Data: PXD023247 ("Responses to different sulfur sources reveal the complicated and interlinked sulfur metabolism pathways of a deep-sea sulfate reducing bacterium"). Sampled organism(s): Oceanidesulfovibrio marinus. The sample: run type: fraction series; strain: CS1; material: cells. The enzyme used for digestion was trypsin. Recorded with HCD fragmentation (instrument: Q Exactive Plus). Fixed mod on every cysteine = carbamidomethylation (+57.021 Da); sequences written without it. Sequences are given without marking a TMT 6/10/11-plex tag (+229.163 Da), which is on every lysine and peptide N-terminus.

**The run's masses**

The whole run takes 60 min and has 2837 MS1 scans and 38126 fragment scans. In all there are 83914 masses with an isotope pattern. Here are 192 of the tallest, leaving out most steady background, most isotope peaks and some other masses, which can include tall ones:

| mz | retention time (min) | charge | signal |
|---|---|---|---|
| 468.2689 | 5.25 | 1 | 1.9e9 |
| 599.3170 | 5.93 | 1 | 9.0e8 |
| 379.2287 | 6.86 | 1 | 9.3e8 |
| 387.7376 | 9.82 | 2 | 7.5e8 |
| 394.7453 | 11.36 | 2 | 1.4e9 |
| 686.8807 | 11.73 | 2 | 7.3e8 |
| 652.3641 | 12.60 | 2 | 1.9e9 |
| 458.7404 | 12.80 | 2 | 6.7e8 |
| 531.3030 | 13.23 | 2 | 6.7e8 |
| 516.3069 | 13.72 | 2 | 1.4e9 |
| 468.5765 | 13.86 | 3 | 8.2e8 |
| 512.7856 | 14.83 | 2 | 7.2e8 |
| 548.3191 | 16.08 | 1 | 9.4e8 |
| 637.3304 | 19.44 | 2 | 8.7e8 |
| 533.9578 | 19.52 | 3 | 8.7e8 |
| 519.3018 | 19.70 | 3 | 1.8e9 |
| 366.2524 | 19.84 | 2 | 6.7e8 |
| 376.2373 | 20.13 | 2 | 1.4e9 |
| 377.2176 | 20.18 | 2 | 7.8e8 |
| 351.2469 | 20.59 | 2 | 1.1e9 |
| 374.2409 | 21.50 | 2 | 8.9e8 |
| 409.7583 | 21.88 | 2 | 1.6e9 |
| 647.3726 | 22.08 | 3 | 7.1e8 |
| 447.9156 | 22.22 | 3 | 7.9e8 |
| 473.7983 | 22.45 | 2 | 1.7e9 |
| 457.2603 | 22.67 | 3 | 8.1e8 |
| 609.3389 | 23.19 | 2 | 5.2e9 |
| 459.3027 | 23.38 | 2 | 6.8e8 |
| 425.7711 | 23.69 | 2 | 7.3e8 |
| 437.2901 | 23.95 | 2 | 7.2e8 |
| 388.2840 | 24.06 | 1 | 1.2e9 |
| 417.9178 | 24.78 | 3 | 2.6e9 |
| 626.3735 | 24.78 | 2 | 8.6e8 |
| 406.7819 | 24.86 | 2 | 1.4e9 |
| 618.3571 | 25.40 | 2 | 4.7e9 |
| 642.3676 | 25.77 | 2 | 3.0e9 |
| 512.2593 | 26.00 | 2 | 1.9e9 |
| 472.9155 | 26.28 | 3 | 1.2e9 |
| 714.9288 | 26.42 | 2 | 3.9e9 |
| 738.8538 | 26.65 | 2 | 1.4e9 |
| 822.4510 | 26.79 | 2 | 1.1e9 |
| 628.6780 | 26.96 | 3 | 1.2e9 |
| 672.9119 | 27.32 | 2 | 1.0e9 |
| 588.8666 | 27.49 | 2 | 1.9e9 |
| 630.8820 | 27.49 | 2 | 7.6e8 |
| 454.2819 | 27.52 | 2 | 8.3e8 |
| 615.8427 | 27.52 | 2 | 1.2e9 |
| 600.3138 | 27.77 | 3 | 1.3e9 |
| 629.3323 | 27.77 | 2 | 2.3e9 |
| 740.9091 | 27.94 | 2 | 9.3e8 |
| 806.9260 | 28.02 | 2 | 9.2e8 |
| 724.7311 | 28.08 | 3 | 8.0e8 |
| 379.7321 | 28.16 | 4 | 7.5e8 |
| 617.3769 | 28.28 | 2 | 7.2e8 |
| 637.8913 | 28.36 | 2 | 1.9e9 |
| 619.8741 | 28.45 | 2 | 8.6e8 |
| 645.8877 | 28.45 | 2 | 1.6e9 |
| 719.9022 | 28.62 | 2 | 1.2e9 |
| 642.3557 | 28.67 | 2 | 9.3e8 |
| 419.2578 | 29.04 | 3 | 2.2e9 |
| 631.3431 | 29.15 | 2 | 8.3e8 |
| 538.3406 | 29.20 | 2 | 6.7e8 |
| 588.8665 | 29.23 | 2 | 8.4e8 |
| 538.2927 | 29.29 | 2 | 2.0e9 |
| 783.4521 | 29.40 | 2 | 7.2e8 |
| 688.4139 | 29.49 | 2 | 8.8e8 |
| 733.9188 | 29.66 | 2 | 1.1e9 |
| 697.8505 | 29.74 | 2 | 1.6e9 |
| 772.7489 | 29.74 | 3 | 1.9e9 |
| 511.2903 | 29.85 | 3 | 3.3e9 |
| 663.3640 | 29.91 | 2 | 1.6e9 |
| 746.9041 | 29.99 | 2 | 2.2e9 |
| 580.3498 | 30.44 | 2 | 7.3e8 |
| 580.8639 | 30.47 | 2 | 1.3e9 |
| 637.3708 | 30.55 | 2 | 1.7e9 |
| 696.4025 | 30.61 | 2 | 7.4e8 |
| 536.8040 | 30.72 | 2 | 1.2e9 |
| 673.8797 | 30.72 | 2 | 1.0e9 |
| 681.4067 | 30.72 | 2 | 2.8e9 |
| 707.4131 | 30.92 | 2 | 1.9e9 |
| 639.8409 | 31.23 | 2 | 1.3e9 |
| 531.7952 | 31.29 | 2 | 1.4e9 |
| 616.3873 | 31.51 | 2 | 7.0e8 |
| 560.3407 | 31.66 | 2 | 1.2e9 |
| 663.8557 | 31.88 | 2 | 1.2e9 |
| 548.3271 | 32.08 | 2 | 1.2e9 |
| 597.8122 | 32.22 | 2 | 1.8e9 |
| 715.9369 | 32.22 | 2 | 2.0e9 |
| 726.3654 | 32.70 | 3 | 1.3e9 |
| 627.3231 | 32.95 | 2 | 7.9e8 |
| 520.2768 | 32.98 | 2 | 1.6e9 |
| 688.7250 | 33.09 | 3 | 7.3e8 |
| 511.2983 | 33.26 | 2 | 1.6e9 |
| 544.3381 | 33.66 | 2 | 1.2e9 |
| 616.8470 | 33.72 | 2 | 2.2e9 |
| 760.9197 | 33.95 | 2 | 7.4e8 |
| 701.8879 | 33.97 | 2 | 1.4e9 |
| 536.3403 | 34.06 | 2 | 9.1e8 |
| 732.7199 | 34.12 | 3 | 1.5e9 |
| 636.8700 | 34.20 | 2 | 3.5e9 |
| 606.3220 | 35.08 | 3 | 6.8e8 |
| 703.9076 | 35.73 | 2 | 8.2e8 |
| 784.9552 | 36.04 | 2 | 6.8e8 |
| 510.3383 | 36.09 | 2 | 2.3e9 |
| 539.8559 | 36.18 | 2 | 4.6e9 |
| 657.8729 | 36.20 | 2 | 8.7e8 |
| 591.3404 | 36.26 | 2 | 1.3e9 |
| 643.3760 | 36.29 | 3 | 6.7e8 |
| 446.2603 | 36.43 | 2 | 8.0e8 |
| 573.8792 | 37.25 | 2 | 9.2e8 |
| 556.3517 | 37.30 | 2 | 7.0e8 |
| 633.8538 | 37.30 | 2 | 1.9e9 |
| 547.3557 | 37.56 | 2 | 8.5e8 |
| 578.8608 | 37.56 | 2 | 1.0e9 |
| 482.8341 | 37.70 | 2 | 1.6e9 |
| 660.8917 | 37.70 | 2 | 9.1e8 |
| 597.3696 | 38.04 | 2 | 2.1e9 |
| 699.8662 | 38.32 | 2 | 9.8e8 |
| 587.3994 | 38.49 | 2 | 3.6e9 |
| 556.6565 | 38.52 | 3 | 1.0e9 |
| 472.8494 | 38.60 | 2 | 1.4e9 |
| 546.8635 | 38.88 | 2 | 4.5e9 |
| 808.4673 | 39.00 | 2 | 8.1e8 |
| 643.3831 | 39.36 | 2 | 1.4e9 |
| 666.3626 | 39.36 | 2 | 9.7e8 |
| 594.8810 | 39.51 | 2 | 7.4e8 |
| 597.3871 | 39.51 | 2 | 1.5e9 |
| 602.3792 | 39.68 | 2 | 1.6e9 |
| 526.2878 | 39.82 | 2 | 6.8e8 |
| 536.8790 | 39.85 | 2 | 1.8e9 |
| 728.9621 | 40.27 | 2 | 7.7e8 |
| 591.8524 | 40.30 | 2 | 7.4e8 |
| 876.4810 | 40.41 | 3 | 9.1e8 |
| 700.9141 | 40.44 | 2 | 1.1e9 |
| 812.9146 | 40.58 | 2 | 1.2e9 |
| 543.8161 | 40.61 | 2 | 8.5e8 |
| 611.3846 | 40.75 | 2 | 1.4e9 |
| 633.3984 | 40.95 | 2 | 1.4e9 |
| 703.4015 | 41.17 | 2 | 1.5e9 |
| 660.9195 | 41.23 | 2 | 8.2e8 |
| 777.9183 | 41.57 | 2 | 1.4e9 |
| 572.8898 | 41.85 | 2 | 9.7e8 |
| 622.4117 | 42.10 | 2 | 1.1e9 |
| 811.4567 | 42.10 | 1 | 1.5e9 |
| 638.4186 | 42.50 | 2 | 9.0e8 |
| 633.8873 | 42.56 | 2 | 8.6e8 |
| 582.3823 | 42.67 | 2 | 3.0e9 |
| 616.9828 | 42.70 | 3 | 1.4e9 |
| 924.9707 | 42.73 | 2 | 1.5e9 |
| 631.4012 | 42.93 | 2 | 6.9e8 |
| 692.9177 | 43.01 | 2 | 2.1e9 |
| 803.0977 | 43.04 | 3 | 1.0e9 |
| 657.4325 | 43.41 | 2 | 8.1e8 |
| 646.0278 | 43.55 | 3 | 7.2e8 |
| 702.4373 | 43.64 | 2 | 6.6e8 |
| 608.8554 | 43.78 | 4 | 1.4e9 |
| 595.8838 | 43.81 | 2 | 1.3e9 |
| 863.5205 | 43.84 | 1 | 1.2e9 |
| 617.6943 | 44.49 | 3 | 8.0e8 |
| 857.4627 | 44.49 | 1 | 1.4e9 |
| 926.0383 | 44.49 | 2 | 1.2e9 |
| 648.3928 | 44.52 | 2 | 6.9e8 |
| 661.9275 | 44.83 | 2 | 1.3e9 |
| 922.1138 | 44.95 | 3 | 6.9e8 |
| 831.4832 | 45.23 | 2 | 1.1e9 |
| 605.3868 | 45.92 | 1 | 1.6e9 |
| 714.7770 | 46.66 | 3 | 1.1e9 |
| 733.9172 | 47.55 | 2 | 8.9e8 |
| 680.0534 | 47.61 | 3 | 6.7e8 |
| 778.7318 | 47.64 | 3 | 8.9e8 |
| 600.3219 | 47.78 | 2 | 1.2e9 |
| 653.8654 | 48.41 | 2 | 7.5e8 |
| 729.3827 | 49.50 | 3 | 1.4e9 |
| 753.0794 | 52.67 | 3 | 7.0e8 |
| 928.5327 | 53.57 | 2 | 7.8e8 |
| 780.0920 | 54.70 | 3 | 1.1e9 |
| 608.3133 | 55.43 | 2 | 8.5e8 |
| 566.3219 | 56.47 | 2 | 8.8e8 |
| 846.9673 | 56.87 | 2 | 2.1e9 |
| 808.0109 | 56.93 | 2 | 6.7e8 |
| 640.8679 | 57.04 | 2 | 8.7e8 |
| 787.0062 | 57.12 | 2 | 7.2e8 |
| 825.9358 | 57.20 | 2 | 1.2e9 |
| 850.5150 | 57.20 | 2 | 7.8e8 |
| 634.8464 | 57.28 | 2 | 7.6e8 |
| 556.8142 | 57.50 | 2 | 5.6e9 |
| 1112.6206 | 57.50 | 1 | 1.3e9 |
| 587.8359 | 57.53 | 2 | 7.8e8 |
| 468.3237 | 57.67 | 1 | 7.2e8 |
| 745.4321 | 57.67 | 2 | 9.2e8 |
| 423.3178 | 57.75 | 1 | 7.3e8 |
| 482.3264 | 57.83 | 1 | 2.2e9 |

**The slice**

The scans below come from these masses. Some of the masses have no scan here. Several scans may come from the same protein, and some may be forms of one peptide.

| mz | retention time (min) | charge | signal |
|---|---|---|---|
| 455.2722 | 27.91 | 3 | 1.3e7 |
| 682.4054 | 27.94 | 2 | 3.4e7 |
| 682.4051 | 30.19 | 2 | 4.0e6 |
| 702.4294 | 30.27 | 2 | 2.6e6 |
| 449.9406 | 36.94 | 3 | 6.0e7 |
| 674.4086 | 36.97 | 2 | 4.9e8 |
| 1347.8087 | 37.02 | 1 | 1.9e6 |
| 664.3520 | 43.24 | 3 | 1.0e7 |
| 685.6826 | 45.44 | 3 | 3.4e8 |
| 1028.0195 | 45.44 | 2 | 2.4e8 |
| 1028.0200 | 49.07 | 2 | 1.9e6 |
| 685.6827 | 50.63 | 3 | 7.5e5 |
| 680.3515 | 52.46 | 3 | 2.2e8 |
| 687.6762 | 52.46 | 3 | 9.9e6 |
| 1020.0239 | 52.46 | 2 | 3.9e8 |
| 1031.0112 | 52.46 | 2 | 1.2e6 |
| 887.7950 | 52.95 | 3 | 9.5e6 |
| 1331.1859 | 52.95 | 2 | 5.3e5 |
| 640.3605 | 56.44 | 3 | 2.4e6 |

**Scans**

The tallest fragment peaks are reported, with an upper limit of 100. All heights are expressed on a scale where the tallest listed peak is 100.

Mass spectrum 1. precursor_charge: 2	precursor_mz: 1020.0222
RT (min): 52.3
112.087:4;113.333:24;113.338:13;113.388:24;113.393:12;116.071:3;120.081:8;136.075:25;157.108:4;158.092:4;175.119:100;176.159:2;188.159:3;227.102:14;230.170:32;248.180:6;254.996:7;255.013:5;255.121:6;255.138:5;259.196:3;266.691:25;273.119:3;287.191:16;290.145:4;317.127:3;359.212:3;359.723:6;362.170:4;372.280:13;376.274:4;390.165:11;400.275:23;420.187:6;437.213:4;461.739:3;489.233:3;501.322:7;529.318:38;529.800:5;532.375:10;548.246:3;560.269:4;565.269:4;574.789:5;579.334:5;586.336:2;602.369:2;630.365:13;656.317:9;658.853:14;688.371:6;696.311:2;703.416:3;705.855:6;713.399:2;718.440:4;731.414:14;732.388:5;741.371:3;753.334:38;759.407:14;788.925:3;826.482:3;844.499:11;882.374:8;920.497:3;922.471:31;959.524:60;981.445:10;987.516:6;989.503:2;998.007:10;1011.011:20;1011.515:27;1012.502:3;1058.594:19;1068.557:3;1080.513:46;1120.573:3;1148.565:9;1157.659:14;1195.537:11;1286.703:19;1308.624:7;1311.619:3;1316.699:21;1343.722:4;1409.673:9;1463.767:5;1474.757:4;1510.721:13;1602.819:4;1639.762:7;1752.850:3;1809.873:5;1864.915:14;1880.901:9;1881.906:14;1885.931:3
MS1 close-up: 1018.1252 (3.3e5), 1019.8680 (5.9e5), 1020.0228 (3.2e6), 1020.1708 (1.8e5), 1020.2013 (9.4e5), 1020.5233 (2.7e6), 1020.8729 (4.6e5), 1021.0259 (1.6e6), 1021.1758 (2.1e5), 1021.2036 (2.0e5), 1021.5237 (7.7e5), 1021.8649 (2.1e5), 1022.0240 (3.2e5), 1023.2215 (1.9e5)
Matched peaks:
ion	m/z
immonium R-NH3	112.087
immonium F	120.081
y_1-H2O	157.108
y_1-NH3	158.092
y_1	175.119
intact tag	230.170
a_1	259.196
y_2-NH3	273.119
b_1	287.191
y_2	290.145
int(GMQ)	317.127
a_2	372.280
b_2	400.275
y_3-NH3	420.187
y_3	437.213
a_3	501.322
b_3	529.318
y_4-NH3	548.246
y_4	565.269
a_4	602.369
b_4	630.365
y_5	696.311
a_5	703.416
b_5-H2O	713.399
b_5	731.414
y_6	753.334
b_6-H2O	826.482
b_6	844.499
y_7	882.374
b_7	959.524
y_8	981.445
prec-H2O 2+	1011.011
prec-H2O 2+ 13C	1011.515
b_8	1058.594
y_9	1080.513
b_9	1157.659
y_10	1195.537
b_10	1286.703
y_11	1308.624
b_11	1343.722
y_12	1409.673
b_12	1474.757
y_13	1510.721
b_13	1602.819
y_14	1639.762
y_15	1752.850
b_15	1864.915
First choice: GLETTLDVVEGMQFDR [99%]
Looks chimeric with: ESLEAYPEYVALFPVAESDADKR [z=3] - y_2 532.375, b_4 688.371, y_4 718.440, b_5 759.407, y_6 920.497, b_6 922.471, y_8 1120.573, b_8 1148.565, y_10 1316.699, y_11 1463.767

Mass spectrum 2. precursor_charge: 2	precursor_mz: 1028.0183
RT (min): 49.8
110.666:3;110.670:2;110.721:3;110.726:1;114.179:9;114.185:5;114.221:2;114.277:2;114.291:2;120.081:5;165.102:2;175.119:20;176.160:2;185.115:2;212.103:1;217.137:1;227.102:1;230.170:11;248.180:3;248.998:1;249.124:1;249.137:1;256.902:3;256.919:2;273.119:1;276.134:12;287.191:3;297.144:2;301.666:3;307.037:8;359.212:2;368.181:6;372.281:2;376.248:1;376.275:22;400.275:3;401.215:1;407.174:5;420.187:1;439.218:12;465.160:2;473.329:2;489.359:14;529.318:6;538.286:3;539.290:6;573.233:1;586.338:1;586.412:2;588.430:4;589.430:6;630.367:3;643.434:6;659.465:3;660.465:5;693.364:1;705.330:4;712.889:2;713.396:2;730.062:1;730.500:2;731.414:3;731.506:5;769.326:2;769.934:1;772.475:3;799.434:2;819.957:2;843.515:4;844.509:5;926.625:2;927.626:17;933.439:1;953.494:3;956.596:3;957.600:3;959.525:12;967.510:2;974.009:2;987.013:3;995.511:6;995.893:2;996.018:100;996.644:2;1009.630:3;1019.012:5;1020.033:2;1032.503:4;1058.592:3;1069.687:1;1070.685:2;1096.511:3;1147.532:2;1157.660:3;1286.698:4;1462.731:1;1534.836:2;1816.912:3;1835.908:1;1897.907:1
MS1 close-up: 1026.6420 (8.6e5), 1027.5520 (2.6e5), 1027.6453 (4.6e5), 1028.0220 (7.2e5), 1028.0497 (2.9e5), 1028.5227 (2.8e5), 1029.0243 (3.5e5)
Compared with scan 1, this peptide measures about 15.99 Da heavier. Shared peaks include that scan's b_3, b_4, b_5, b_7, b_8, b_9, b_10 and y_1. Shifted by that mass: that scan's y_6 to 769.326, y_9 to 1096.511.
Matched peaks:
ion	m/z
immonium F	120.081
y_1	175.119
intact tag	230.170
y_2-NH3	273.119
b_1	287.191
a_2	372.281
b_2	400.275
y_3-NH3	420.187
b_3	529.318
b_4	630.367
y_6-CH4SO	705.330
b_5-H2O	713.396
b_5	731.414
y_6	769.326
y_8-CH4SO	933.439
b_7	959.525
prec-CH4SO 2+	996.018
prec-H2O 2+	1019.012
y_9-CH4SO	1032.503
b_8	1058.592
y_9	1096.511
y_10-CH4SO	1147.532
b_9	1157.660
b_10	1286.698
b_15-CH4SO	1816.912
First choice: GLETTLDVVEGM(+15.99)QFDR [99%]

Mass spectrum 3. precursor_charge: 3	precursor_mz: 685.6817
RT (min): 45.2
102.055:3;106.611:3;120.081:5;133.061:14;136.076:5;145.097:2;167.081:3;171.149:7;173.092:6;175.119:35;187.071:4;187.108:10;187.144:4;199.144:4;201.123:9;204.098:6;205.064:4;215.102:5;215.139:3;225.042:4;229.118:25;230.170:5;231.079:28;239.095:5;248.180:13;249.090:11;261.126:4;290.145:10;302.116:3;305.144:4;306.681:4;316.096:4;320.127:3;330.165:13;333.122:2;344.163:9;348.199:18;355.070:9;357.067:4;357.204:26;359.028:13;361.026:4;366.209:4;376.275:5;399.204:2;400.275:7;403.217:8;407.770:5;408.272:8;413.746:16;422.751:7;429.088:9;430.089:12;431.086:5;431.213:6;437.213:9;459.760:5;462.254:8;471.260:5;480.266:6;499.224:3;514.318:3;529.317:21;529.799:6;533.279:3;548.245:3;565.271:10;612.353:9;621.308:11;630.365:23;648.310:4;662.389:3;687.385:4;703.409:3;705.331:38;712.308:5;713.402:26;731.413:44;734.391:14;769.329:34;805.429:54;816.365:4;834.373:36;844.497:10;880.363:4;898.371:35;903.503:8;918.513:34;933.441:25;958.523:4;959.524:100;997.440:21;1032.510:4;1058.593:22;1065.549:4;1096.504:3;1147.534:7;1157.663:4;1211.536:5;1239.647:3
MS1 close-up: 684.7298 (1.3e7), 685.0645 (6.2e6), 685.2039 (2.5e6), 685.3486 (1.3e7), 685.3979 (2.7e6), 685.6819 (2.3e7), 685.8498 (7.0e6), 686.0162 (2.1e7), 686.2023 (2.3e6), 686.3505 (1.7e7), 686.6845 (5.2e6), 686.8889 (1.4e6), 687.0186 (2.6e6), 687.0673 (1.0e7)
Same neutral mass as scan 2, in a different charge state, but 5 min earlier. Recurring here: scan 2's b_4, b_5, b_7, b_8, b_9, y_1, y_6 and y_9.
Matched peaks:
ion	m/z
immonium E	102.055
immonium F	120.081
y_1	175.119
intact tag	230.170
y_2	290.145
int(TLD)	330.165
int(GM(+15.99)Q)	333.122
b_2	400.275
int(TTLD)	431.213
y_3	437.213
y_8 2+	499.224
b_3	529.317
y_4-NH3	548.245
y_4	565.271
b_4-H2O	612.353
b_4	630.365
y_5-CH4SO	648.310
y_6-CH4SO	705.331
y_5	712.308
b_5-H2O	713.402
b_5	731.413
y_6	769.329
y_7-CH4SO	834.373
b_6	844.497
y_7-H2O	880.363
y_7	898.371
y_8-CH4SO	933.441
b_7	959.524
y_8	997.440
y_9-CH4SO	1032.510
b_8	1058.593
y_9	1096.504
y_10-CH4SO	1147.534
b_9	1157.663
y_10	1211.536
First choice: GLETTLDVVEGM(+15.99)QFDR [99%]

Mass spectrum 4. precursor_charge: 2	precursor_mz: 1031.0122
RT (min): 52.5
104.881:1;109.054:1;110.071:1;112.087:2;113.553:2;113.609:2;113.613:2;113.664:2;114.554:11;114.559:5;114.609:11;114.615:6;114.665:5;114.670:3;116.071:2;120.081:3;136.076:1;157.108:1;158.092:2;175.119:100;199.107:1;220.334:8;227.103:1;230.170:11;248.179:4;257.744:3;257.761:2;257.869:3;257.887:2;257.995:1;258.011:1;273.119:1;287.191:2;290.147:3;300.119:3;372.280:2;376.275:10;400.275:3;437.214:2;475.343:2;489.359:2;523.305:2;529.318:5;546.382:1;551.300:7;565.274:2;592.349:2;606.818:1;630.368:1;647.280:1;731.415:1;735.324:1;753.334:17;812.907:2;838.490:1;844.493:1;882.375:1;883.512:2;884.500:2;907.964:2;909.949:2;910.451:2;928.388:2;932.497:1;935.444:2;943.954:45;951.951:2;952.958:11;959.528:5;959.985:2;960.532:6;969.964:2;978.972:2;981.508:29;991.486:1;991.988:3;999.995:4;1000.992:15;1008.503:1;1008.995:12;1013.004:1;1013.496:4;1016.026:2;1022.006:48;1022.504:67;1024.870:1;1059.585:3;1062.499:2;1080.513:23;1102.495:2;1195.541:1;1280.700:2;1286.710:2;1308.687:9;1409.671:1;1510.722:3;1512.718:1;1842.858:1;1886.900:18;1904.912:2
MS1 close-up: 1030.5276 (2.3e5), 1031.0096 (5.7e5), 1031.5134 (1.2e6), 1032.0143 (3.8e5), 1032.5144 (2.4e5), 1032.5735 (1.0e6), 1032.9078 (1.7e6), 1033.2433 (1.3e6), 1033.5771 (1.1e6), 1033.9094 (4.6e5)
Relative to scan 1, this peptide measures about 21.98 Da heavier. The peaks in common include that scan's y_3, y_4, y_6, y_7, y_9, y_10, y_12 and y_13. Shifted by that mass: scan 1's b_3 to 551.300, b_7 to 981.508, b_10 to 1308.687, b_15 to 1886.900.
Matched peaks:
ion	m/z
immonium R-NH3	112.087
immonium F	120.081
y_1-H2O	157.108
y_1-NH3	158.092
y_1	175.119
intact tag	230.170
y_2-NH3	273.119
b_1	287.191
y_2	290.147
a_2	372.280
b_2	400.275
y_3	437.214
a_3	523.305
b_3	551.300
y_4	565.274
y_6-H2O	735.324
y_6	753.334
y_7	882.375
b_7	981.508
prec-H2O 2+	1022.006
prec-NH3 2+	1022.504
y_9-H2O	1062.499
y_9	1080.513
y_10	1195.541
b_10	1308.687
y_12	1409.671
y_13	1510.722
b_15	1886.900
First choice: GLETTLDVVEGMQFDR with a sodium ion in place of a proton (+21.982 Da) (unlocalised) [90%]

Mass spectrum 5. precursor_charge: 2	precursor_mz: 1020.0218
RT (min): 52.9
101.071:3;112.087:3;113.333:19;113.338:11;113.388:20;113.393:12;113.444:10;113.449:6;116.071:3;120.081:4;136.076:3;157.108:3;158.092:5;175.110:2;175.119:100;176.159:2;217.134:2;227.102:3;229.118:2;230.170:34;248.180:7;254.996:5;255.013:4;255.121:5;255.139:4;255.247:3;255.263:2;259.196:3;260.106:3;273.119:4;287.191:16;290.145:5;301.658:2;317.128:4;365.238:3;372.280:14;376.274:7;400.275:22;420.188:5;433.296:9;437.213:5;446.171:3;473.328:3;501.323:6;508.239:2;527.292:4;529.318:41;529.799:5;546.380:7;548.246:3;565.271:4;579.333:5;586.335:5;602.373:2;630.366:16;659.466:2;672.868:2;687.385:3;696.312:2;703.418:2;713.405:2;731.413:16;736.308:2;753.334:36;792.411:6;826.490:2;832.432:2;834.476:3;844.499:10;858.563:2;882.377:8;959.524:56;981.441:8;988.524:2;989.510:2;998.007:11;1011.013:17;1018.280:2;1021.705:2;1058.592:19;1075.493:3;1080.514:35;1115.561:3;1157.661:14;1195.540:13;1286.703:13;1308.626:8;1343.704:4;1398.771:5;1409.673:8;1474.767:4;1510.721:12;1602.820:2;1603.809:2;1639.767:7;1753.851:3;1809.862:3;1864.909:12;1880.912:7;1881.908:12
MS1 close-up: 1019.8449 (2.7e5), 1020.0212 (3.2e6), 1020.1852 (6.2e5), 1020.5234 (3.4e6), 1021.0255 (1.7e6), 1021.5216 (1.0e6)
The same precursor as scan 1. Recurring here: that scan's y_7, y_8, y_9, y_10, y_11, y_12, y_13 and y_14.
Matched peaks:
ion	m/z
immonium Q	101.071
immonium R-NH3	112.087
immonium F	120.081
y_1-H2O	157.108
y_1-NH3	158.092
y_1	175.119
int(LD)	229.118
intact tag	230.170
a_1	259.196
int(MQ)	260.106
y_2-NH3	273.119
b_1	287.191
y_2	290.145
int(GMQ)	317.128
a_2	372.280
b_2	400.275
y_3-NH3	420.188
y_3	437.213
int(EGMQ)	446.171
a_3	501.323
b_3	529.318
y_4-NH3	548.246
y_4	565.271
a_4	602.373
b_4	630.366
y_5	696.312
a_5	703.418
b_5-H2O	713.405
b_5	731.413
y_6-NH3	736.308
y_6	753.334
b_6-H2O	826.490
b_6	844.499
y_7	882.377
b_7	959.524
y_8	981.441
prec-H2O 2+	1011.013
b_8	1058.592
y_9	1080.514
b_9	1157.661
y_10	1195.540
b_10	1286.703
y_11	1308.626
y_12	1409.673
b_12	1474.767
y_13	1510.721
b_13	1602.820
b_13 13C	1603.809
y_14	1639.767
b_15	1864.909
First choice: GLETTLDVVEGMQFDR [99%]

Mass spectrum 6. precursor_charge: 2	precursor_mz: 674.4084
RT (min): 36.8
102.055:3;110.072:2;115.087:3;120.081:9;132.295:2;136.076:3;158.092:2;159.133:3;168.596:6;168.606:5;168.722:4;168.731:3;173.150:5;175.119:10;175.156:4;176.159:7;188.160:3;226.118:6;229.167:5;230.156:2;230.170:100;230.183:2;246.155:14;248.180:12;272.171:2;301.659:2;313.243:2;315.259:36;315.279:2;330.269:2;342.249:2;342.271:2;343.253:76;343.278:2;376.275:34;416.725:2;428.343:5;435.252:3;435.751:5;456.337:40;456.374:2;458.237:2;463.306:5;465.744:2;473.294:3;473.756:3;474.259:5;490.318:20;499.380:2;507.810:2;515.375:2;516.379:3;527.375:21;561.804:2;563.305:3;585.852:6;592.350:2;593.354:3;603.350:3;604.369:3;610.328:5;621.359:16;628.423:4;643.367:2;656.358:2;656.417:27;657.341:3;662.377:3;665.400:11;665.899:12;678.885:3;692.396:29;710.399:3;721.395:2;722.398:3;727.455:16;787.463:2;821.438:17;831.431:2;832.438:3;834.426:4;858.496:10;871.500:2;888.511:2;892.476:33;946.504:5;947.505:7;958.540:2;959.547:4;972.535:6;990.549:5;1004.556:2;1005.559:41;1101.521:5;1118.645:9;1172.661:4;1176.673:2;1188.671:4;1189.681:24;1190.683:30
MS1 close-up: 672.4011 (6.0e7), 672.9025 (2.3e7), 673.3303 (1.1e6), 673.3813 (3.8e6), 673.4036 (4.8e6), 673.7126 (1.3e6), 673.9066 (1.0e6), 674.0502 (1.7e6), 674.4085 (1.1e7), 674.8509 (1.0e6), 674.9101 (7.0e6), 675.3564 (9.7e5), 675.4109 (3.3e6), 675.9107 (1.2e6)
Matched peaks:
ion	m/z
immonium E	102.055
intact tag	230.170
a_1	315.259
b_1	343.253
y_1	376.275
a_2	428.343
b_2	456.337
y_2-NH3	473.294
y_2	490.318
a_3	499.380
b_3	527.375
y_3-H2O	603.350
y_3	621.359
a_4	628.423
b_4	656.417
prec-H2O 2+	665.400
prec-NH3 2+	665.899
y_4	692.396
b_5	727.455
y_5	821.438
b_6	858.496
y_6	892.476
b_7	972.535
y_7	1005.559
First choice: IIAEAMNK [99%]

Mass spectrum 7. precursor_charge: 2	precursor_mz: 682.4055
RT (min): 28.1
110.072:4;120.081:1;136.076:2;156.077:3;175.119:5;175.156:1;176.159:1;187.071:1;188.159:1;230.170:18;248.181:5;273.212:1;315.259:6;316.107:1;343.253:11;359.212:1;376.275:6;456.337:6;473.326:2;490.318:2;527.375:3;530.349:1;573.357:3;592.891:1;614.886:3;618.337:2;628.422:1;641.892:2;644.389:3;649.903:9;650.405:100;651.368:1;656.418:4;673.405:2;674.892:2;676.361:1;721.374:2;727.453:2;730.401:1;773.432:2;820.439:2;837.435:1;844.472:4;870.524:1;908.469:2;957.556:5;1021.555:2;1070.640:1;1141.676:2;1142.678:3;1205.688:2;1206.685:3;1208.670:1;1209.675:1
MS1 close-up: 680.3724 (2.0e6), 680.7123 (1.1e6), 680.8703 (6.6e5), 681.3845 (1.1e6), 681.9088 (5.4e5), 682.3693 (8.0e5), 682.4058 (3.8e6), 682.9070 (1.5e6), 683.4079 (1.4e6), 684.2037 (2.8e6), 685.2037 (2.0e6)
Compared with scan 6, this peptide measures about 15.99 Da heavier. Recurring here: scan 6's b_1, b_2, b_3, b_4, b_5, y_1 and y_2. Shifted by that mass: scan 6's y_5 to 837.435, y_6 to 908.469, y_7 to 1021.555.
Matched peaks:
ion	m/z
intact tag	230.170
a_1	315.259
b_1	343.253
y_1	376.275
b_2	456.337
y_2	490.318
b_3	527.375
y_3-CH4SO	573.357
a_4	628.422
y_4-CH4SO	644.389
prec-CH4SO 2+	650.405
b_4	656.418
prec-H2O 2+	673.405
b_5	727.453
y_5-CH4SO	773.432
y_5	837.435
y_6-CH4SO	844.472
y_6	908.469
y_7-CH4SO	957.556
y_7	1021.555
First choice: IIAEAM(+15.99)NK [99%]

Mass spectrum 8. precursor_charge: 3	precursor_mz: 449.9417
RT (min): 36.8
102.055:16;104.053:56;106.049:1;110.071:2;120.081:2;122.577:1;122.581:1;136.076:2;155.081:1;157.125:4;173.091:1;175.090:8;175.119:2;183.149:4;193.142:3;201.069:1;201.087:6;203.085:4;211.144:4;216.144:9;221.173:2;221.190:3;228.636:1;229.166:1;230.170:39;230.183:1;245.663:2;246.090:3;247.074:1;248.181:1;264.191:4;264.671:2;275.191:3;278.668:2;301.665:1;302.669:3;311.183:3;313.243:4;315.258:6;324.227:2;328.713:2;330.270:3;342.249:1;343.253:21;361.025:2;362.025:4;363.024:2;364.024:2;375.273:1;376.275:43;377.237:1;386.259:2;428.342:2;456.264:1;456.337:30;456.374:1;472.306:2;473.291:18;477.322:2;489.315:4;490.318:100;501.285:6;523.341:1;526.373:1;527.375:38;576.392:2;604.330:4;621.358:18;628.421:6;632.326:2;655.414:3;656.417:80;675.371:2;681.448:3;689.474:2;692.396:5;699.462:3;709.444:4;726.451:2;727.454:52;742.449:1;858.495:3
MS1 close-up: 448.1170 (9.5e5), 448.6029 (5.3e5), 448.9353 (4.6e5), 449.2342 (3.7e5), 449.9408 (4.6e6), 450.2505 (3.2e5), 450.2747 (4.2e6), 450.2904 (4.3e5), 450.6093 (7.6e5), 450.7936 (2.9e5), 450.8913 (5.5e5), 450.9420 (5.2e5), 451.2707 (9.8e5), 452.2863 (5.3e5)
The same neutral mass as scan 6, at another charge and at about the same time. The peaks in common include scan 6's b_3, b_4, b_5, b_6, y_1, y_2, y_3 and y_4.
Matched peaks:
ion	m/z
immonium E	102.055
immonium M	104.053
int(AE-CO)	173.091
int(AM-CO)	175.090
int(AE)	201.087
int(AM)	203.085
intact tag	230.170
y_2 2+	245.663
int(MN)	246.090
y_3-NH3 2+	302.669
y_3 2+	311.183
a_1	315.258
b_1	343.253
y_1	376.275
a_2	428.342
b_2	456.337
y_2-H2O	472.306
y_2-NH3	473.291
y_2	490.318
b_3	527.375
y_3-NH3	604.330
y_3	621.358
a_4	628.421
b_4	656.417
y_4-NH3	675.371
y_4	692.396
a_5	699.462
b_5-H2O	709.444
b_5	727.454
b_6	858.495
First choice: IIAEAMNK [99%]

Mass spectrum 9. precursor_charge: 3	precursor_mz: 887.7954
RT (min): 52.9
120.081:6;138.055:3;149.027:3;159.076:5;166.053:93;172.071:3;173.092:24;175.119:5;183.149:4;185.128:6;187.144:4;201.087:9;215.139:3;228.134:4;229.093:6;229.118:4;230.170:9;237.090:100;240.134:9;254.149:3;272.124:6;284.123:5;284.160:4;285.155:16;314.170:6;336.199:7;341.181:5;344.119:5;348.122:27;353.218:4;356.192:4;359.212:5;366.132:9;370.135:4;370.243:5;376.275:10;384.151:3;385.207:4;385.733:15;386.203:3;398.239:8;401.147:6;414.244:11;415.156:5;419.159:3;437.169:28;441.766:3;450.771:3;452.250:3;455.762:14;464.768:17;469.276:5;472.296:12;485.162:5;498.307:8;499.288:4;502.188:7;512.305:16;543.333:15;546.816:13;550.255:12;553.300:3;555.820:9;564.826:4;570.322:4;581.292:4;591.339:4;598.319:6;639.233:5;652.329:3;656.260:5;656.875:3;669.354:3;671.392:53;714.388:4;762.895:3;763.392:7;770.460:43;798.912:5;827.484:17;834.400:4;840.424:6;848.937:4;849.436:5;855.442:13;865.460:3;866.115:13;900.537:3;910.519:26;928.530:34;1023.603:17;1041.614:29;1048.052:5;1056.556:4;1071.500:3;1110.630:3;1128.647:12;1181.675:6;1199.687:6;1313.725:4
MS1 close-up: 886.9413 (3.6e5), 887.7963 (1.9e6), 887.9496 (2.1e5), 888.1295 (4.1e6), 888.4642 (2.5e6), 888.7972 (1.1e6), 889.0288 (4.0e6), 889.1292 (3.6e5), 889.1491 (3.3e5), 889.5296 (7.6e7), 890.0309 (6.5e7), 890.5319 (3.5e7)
Matched peaks:
ion	m/z
int(GT)	159.076
y_1	166.053
int(GN)	172.071
y_2-CH4SO	173.092
int(IA)	185.128
int(TI-CO)	187.144
int(AE)	201.087
int(TI)	215.139
int(QV)	228.134
int(NN)	229.093
intact tag	230.170
y_2	237.090
int(AEA)	272.124
int(QVG)	285.155
int(IAE)	314.170
int(NND)	344.119
y_3-H2O	348.122
int(AQVG)	356.192
b_1	359.212
y_3	366.132
int(IAEA)	385.207
int(QVGT)	386.203
int(IGNI)	398.239
int(ANND)	415.156
y_4-H2O	419.159
y_4	437.169
b_2	472.296
b_3	543.333
y_5	550.255
b_4	671.392
b_5	770.460
b_6	827.484
y_8	834.400
a_7	900.537
b_7-H2O	910.519
b_7	928.530
b_8-H2O	1023.603
b_8	1041.614
b_9-H2O	1110.630
b_9	1128.647
b_10-H2O	1181.675
b_10	1199.687
b_11	1313.725
First choice: EIAQVGTISANNDATIGNIIAEAM(+15.99) [99%]

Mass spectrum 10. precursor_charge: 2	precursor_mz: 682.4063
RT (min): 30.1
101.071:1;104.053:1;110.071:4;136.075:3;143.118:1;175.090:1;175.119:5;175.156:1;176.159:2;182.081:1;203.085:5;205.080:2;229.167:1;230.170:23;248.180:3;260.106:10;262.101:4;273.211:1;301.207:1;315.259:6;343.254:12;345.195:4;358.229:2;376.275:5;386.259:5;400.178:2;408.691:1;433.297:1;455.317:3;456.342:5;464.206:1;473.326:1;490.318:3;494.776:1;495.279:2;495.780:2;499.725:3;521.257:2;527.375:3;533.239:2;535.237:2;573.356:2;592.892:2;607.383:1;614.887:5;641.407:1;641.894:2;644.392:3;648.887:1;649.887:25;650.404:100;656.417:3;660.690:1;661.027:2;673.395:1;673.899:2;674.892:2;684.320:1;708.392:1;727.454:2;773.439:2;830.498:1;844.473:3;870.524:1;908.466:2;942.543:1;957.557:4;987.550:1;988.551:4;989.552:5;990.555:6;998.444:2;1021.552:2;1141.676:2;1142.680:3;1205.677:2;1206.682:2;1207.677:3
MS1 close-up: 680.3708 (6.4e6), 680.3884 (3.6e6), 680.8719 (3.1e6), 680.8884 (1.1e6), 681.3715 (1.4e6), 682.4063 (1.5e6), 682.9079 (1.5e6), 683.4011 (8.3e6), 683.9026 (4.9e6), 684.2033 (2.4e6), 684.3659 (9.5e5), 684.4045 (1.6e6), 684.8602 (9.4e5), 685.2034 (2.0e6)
The same precursor as scan 7, but 2 min later. The peaks in common include that scan's b_2, b_3, b_4, b_5, y_1, y_2, y_6 and y_7.
Matched peaks:
ion	m/z
immonium M	104.053
intact tag	230.170
a_1	315.259
b_1	343.254
y_1	376.275
b_2	456.342
y_2	490.318
b_3	527.375
y_3-CH4SO	573.356
y_4-CH4SO	644.392
prec-CH4SO 2+	650.404
b_4	656.417
prec-H2O 2+	673.395
prec-H2O 2+ 13C	673.899
y_4	708.392
b_5	727.454
y_5-CH4SO	773.439
y_6-CH4SO	844.473
y_6	908.466
y_7-CH4SO	957.557
y_7	1021.552
First choice: IIAEAM(+15.99)NK [90%]

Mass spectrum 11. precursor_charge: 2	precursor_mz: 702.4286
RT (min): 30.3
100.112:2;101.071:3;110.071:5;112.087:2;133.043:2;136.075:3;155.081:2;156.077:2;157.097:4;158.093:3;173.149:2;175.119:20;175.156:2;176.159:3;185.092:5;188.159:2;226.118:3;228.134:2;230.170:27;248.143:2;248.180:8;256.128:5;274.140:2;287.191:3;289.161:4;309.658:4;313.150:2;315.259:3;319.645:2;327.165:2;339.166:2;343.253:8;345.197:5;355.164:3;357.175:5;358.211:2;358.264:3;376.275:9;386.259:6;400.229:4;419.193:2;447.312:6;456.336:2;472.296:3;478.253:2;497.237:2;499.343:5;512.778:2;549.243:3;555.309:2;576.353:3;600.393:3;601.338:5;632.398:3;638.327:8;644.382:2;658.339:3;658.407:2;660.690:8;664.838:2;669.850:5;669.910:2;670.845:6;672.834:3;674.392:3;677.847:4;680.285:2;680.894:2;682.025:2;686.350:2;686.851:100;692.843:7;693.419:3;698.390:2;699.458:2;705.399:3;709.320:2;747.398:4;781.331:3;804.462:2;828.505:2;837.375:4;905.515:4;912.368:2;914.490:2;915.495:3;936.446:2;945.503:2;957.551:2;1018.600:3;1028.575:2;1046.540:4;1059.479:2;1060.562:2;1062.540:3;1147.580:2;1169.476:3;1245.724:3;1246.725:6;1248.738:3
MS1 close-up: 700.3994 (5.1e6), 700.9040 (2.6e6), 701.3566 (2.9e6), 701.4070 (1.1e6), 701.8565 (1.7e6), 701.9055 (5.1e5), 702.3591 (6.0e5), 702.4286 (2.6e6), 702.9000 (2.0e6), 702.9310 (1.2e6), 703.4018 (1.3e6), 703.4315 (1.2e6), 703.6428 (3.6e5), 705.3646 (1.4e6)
Matched peaks:
ion	m/z
intact tag	230.170
b_1	287.191
a_2	358.264
y_1	376.275
b_2	386.259
y_2	447.312
b_3	499.343
y_3	576.353
b_4	600.393
prec-H2O 2+	693.419
b_5	699.458
y_4	705.399
y_5	804.462
b_6	828.505
y_6	905.515
b_7	957.551
y_7	1018.600
b_8	1028.575
First choice: GVITVEEAK [90%]

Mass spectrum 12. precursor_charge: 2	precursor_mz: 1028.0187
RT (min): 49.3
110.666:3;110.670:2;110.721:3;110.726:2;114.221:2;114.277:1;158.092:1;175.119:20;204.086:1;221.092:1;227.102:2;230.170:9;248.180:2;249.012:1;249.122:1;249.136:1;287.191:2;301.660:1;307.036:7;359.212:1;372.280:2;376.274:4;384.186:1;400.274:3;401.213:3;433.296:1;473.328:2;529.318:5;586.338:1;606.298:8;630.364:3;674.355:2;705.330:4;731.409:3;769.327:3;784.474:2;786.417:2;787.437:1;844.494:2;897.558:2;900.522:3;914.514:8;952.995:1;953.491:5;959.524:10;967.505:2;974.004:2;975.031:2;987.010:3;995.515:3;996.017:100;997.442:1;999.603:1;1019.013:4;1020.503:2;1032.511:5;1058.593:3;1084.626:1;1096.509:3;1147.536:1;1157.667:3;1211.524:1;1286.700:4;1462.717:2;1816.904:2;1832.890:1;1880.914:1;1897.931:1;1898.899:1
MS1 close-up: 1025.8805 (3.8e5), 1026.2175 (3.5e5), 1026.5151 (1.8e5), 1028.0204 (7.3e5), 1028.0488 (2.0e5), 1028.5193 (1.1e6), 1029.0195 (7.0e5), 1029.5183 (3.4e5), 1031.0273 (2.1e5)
The same neutral mass as scan 3, at another charge, but 4 min later. Shared peaks include scan 3's b_7, b_8, b_9, y_1, y_6, y_8, y_9 and y_10.
Matched peaks:
ion	m/z
y_1-NH3	158.092
y_1	175.119
intact tag	230.170
b_1	287.191
a_2	372.280
b_2	400.274
b_3	529.318
b_4	630.364
y_6-CH4SO	705.330
b_5	731.409
y_6	769.327
b_6	844.494
b_7	959.524
prec-CH4SO 2+	996.017
y_8	997.442
prec-H2O 2+	1019.013
y_9-CH4SO	1032.511
b_8	1058.593
y_9	1096.509
y_10-CH4SO	1147.536
b_9	1157.667
y_10	1211.524
b_10	1286.700
y_13-CH4SO	1462.717
b_15-CH4SO	1816.904
b_15	1880.914
First choice: GLETTLDVVEGM(+15.99)QFDR [99%]

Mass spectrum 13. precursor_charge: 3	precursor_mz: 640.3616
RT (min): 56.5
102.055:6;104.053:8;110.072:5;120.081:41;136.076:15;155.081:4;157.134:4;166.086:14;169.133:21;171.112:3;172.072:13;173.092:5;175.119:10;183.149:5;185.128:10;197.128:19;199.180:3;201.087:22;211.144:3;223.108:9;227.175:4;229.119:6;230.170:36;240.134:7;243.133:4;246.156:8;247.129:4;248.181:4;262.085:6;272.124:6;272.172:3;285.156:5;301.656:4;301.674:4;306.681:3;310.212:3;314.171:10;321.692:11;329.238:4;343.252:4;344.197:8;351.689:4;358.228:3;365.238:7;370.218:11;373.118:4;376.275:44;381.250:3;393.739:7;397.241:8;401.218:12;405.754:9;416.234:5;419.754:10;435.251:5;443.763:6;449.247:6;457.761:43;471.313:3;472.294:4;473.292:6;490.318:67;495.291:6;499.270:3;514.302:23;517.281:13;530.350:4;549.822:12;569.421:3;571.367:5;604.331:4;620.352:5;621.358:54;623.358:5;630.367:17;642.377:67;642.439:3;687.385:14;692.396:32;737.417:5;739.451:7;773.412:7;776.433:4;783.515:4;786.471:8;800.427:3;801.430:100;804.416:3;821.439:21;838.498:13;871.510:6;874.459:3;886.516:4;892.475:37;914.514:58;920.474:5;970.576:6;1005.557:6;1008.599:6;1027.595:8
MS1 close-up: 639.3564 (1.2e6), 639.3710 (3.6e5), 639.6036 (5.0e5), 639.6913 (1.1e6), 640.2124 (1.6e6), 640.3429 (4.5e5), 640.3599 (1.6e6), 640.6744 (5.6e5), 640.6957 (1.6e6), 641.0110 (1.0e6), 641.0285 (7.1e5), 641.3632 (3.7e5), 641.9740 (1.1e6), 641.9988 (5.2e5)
Against scan 8, the neutral mass is about 571.26 Da heavier. Shared peaks include that scan's y_1, y_2, y_3 and y_4. Moved by the same mass: that scan's b_1 to 914.514 (b_7 here), b_2 to 1027.595 (b_8 here).
Matched peaks:
ion	m/z
immonium E	102.055
immonium M	104.053
int(AT-H2O)	155.081
int(IA-CO)	157.134
int(IG)	171.112
int(GN)	172.072
int(AT)	173.092
int(IA)	185.128
int(II-CO)	199.180
int(AE)	201.087
int(II)	227.175
intact tag	230.170
int(AEA)	272.124
int(IGN)	285.156
int(IAE)	314.171
y_1	376.275
b_2	416.234
y_2-NH3	473.292
y_2	490.318
b_3-H2O	499.270
b_3	517.281
y_3-NH3	604.331
y_3	621.358
b_4	630.367
b_5	687.385
y_4	692.396
b_6	801.430
y_5-NH3	804.416
y_5	821.439
y_6-H2O	874.459
a_7	886.516
y_6	892.475
b_7	914.514
y_7	1005.557
b_8	1027.595
First choice: DATIGNIIAEAMNK [99%]

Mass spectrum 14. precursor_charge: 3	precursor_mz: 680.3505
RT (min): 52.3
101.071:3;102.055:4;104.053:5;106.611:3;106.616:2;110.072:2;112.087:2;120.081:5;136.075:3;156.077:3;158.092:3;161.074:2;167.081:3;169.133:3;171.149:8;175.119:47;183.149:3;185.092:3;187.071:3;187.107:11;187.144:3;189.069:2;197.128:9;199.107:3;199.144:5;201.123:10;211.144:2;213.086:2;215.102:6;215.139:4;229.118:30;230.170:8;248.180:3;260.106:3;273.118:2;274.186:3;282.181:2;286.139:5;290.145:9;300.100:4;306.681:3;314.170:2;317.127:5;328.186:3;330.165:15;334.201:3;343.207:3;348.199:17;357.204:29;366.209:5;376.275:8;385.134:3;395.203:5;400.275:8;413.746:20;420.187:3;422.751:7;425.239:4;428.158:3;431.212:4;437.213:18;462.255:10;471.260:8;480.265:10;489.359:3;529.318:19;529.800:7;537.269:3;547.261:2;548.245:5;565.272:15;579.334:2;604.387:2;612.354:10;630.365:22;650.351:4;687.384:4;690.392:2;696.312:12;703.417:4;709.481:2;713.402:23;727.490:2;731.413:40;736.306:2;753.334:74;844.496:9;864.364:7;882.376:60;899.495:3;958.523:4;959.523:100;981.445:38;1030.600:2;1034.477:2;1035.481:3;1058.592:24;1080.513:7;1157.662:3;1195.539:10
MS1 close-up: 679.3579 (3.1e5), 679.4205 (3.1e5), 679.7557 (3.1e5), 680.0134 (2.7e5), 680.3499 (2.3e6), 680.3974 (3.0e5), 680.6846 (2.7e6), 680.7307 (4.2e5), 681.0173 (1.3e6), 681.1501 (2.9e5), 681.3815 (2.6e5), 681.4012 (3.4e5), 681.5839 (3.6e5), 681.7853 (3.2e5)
The same neutral mass as scan 1, at another charge and at about the same time. Shared peaks include scan 1's y_3, y_4, y_5, y_6, y_7, y_8, y_9 and y_10.
Matched peaks:
ion	m/z
immonium Q	101.071
immonium E	102.055
immonium M	104.053
immonium R-NH3	112.087
immonium F	120.081
y_1-NH3	158.092
int(GM-CO)	161.074
int(VV-CO)	171.149
y_1	175.119
int(EG)	187.071
int(DV-CO)	187.107
int(TL-CO)	187.144
int(GM)	189.069
int(TL-H2O)	197.128
int(VV)	199.144
int(LD-CO)	201.123
int(DV)	215.102
int(TL)	215.139
int(LD)	229.118
intact tag	230.170
int(MQ)	260.106
y_2-NH3	273.118
int(VEG)	286.139
y_2	290.145
int(DVV)	314.170
int(GMQ)	317.127
int(LDV)	328.186
int(TLD)	330.165
b_2	400.275
y_3-NH3	420.187
int(TTLD)	431.212
y_3	437.213
b_3	529.318
y_4-H2O	547.261
y_4-NH3	548.245
y_4	565.272
b_4-H2O	612.354
b_4	630.365
y_5	696.312
a_5	703.417
b_5-H2O	713.402
b_5	731.413
y_6-NH3	736.306
y_6	753.334
b_6	844.496
y_7-H2O	864.364
y_7	882.376
b_7	959.523
y_8	981.445
a_8	1030.600
b_8	1058.592
y_9	1080.513
b_9	1157.662
y_10	1195.539
First choice: GLETTLDVVEGMQFDR [99%]

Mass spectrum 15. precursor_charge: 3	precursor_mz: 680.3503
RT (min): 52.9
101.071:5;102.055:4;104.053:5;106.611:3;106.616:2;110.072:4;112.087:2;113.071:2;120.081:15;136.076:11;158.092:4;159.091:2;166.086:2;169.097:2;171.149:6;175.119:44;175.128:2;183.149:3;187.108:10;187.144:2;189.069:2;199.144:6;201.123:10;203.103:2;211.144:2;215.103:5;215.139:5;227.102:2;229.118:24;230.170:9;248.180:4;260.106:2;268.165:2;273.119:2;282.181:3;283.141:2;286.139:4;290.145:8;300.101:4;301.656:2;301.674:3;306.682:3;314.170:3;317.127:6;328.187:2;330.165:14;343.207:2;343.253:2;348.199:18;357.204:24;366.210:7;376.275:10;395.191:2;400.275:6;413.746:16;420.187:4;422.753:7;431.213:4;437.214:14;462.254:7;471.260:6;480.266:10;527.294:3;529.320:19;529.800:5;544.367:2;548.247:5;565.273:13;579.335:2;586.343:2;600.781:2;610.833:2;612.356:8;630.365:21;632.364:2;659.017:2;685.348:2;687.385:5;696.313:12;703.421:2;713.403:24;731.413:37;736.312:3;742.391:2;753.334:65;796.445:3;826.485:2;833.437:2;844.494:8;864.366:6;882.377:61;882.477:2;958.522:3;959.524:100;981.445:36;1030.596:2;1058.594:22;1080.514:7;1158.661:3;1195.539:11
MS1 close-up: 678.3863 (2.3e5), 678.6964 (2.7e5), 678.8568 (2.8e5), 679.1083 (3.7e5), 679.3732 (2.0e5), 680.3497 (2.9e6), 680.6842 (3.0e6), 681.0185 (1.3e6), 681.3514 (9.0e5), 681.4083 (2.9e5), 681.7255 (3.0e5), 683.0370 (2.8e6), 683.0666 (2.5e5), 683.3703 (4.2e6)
Same neutral mass as scan 5, in a different charge state and at about the same time. Shared peaks include scan 5's y_3, y_4, y_5, y_6, y_7, y_8, y_9 and y_10.
Matched peaks:
ion	m/z
immonium Q	101.071
immonium E	102.055
immonium M	104.053
immonium R-NH3	112.087
immonium F	120.081
y_1-NH3	158.092
int(VV-CO)	171.149
y_1	175.119
int(DV-CO)	187.108
int(TL-CO)	187.144
int(GM)	189.069
int(VV)	199.144
int(LD-CO)	201.123
int(TT)	203.103
int(DV)	215.103
int(TL)	215.139
int(LD)	229.118
intact tag	230.170
int(MQ)	260.106
y_2-NH3	273.119
y_4 2+	283.141
int(VEG)	286.139
y_2	290.145
int(DVV)	314.170
int(GMQ)	317.127
int(LDV)	328.187
int(TLD)	330.165
b_2	400.275
y_3-NH3	420.187
int(TTLD)	431.213
y_3	437.214
b_3	529.320
y_4-NH3	548.247
y_4	565.273
b_4-H2O	612.356
b_4	630.365
y_5	696.313
a_5	703.421
b_5-H2O	713.403
b_5	731.413
y_6-NH3	736.312
y_6	753.334
b_6-H2O	826.485
b_6	844.494
y_7-H2O	864.366
y_7	882.377
b_7	959.524
y_8	981.445
a_8	1030.596
b_8	1058.594
y_9	1080.514
y_10	1195.539
First choice: GLETTLDVVEGMQFDR [99%]

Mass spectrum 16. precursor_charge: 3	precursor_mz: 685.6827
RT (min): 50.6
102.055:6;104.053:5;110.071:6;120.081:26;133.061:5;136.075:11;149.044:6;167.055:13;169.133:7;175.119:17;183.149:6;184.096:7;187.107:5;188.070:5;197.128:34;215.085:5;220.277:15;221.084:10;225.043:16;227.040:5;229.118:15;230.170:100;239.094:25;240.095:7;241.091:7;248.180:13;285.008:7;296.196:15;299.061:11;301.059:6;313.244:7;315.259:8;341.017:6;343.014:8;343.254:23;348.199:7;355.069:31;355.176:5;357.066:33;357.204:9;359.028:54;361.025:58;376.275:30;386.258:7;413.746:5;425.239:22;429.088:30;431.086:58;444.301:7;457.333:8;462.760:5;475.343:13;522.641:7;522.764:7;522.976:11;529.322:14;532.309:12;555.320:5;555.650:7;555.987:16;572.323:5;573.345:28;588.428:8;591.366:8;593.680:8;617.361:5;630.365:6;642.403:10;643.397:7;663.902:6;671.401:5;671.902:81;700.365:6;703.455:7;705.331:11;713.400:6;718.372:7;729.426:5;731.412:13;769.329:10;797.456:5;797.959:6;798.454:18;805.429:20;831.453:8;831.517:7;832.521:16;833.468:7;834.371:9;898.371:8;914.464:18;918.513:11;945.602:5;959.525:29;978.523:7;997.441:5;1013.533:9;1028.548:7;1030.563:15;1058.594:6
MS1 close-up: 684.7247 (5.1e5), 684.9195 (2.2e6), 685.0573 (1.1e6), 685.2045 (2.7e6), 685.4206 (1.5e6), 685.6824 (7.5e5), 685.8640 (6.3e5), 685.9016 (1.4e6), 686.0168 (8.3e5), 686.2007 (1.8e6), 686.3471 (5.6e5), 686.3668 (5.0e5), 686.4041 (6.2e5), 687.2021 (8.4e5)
The same precursor as scan 3, but 5 min later. The peaks in common include that scan's b_4, b_5, b_7, b_8, y_1, y_6, y_7 and y_8.
Matched peaks:
ion	m/z
immonium E	102.055
immonium M	104.053
immonium F	120.081
y_1	175.119
intact tag	230.170
b_3	529.322
b_4	630.365
y_6-CH4SO	705.331
b_5-H2O	713.400
b_5	731.412
y_6	769.329
y_7-CH4SO	834.371
y_7	898.371
b_7	959.525
y_8	997.441
b_8	1058.594
First choice: GLETTLDVVEGM(+15.99)QFDR [90%]

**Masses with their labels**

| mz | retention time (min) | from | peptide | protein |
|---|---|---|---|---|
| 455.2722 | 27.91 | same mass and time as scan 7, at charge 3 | IIAEAM(+15.99)NK | groL |
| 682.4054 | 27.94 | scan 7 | IIAEAM(+15.99)NK | groL |
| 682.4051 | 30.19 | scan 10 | IIAEAM(+15.99)NK | groL |
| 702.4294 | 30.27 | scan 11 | GVITVEEAK | groL |
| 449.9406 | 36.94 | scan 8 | IIAEAMNK | groL |
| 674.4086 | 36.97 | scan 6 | IIAEAMNK | groL |
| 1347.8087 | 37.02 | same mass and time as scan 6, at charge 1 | IIAEAMNK | groL |
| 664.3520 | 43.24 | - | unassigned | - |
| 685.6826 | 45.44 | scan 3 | GLETTLDVVEGM(+15.99)QFDR | groL |
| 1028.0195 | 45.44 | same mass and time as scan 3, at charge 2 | GLETTLDVVEGM(+15.99)QFDR | groL |
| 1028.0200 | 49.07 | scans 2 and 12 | GLETTLDVVEGM(+15.99)QFDR | groL |
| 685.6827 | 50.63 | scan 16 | GLETTLDVVEGM(+15.99)QFDR | groL |
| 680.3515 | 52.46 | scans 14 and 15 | GLETTLDVVEGMQFDR | groL |
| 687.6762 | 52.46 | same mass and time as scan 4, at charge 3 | GLETTLDVVEGMQFDR + a sodium ion in place of a proton (+21.982 Da) (site open) | groL |
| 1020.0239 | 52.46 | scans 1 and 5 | GLETTLDVVEGMQFDR | groL |
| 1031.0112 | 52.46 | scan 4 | GLETTLDVVEGMQFDR + a sodium ion in place of a proton (+21.982 Da) (site open) | groL |
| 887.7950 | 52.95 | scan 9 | EIAQVGTISANNDATIGNIIAEAM(+15.99) | groL |
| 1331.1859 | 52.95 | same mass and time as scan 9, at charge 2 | EIAQVGTISANNDATIGNIIAEAM(+15.99) | groL |
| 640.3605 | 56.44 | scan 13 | DATIGNIIAEAMNK | groL |

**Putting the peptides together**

- Scans 1, 2, 3, 4, 5, 6, 7, 8, 9, 10, 11, 12, 13, 14, 15 and 16: 5 peptides of Chaperonin GroEL (groL, A0A6P1ZMB9). These scans cover residues 142-167 and 172-196 of its 548 residues.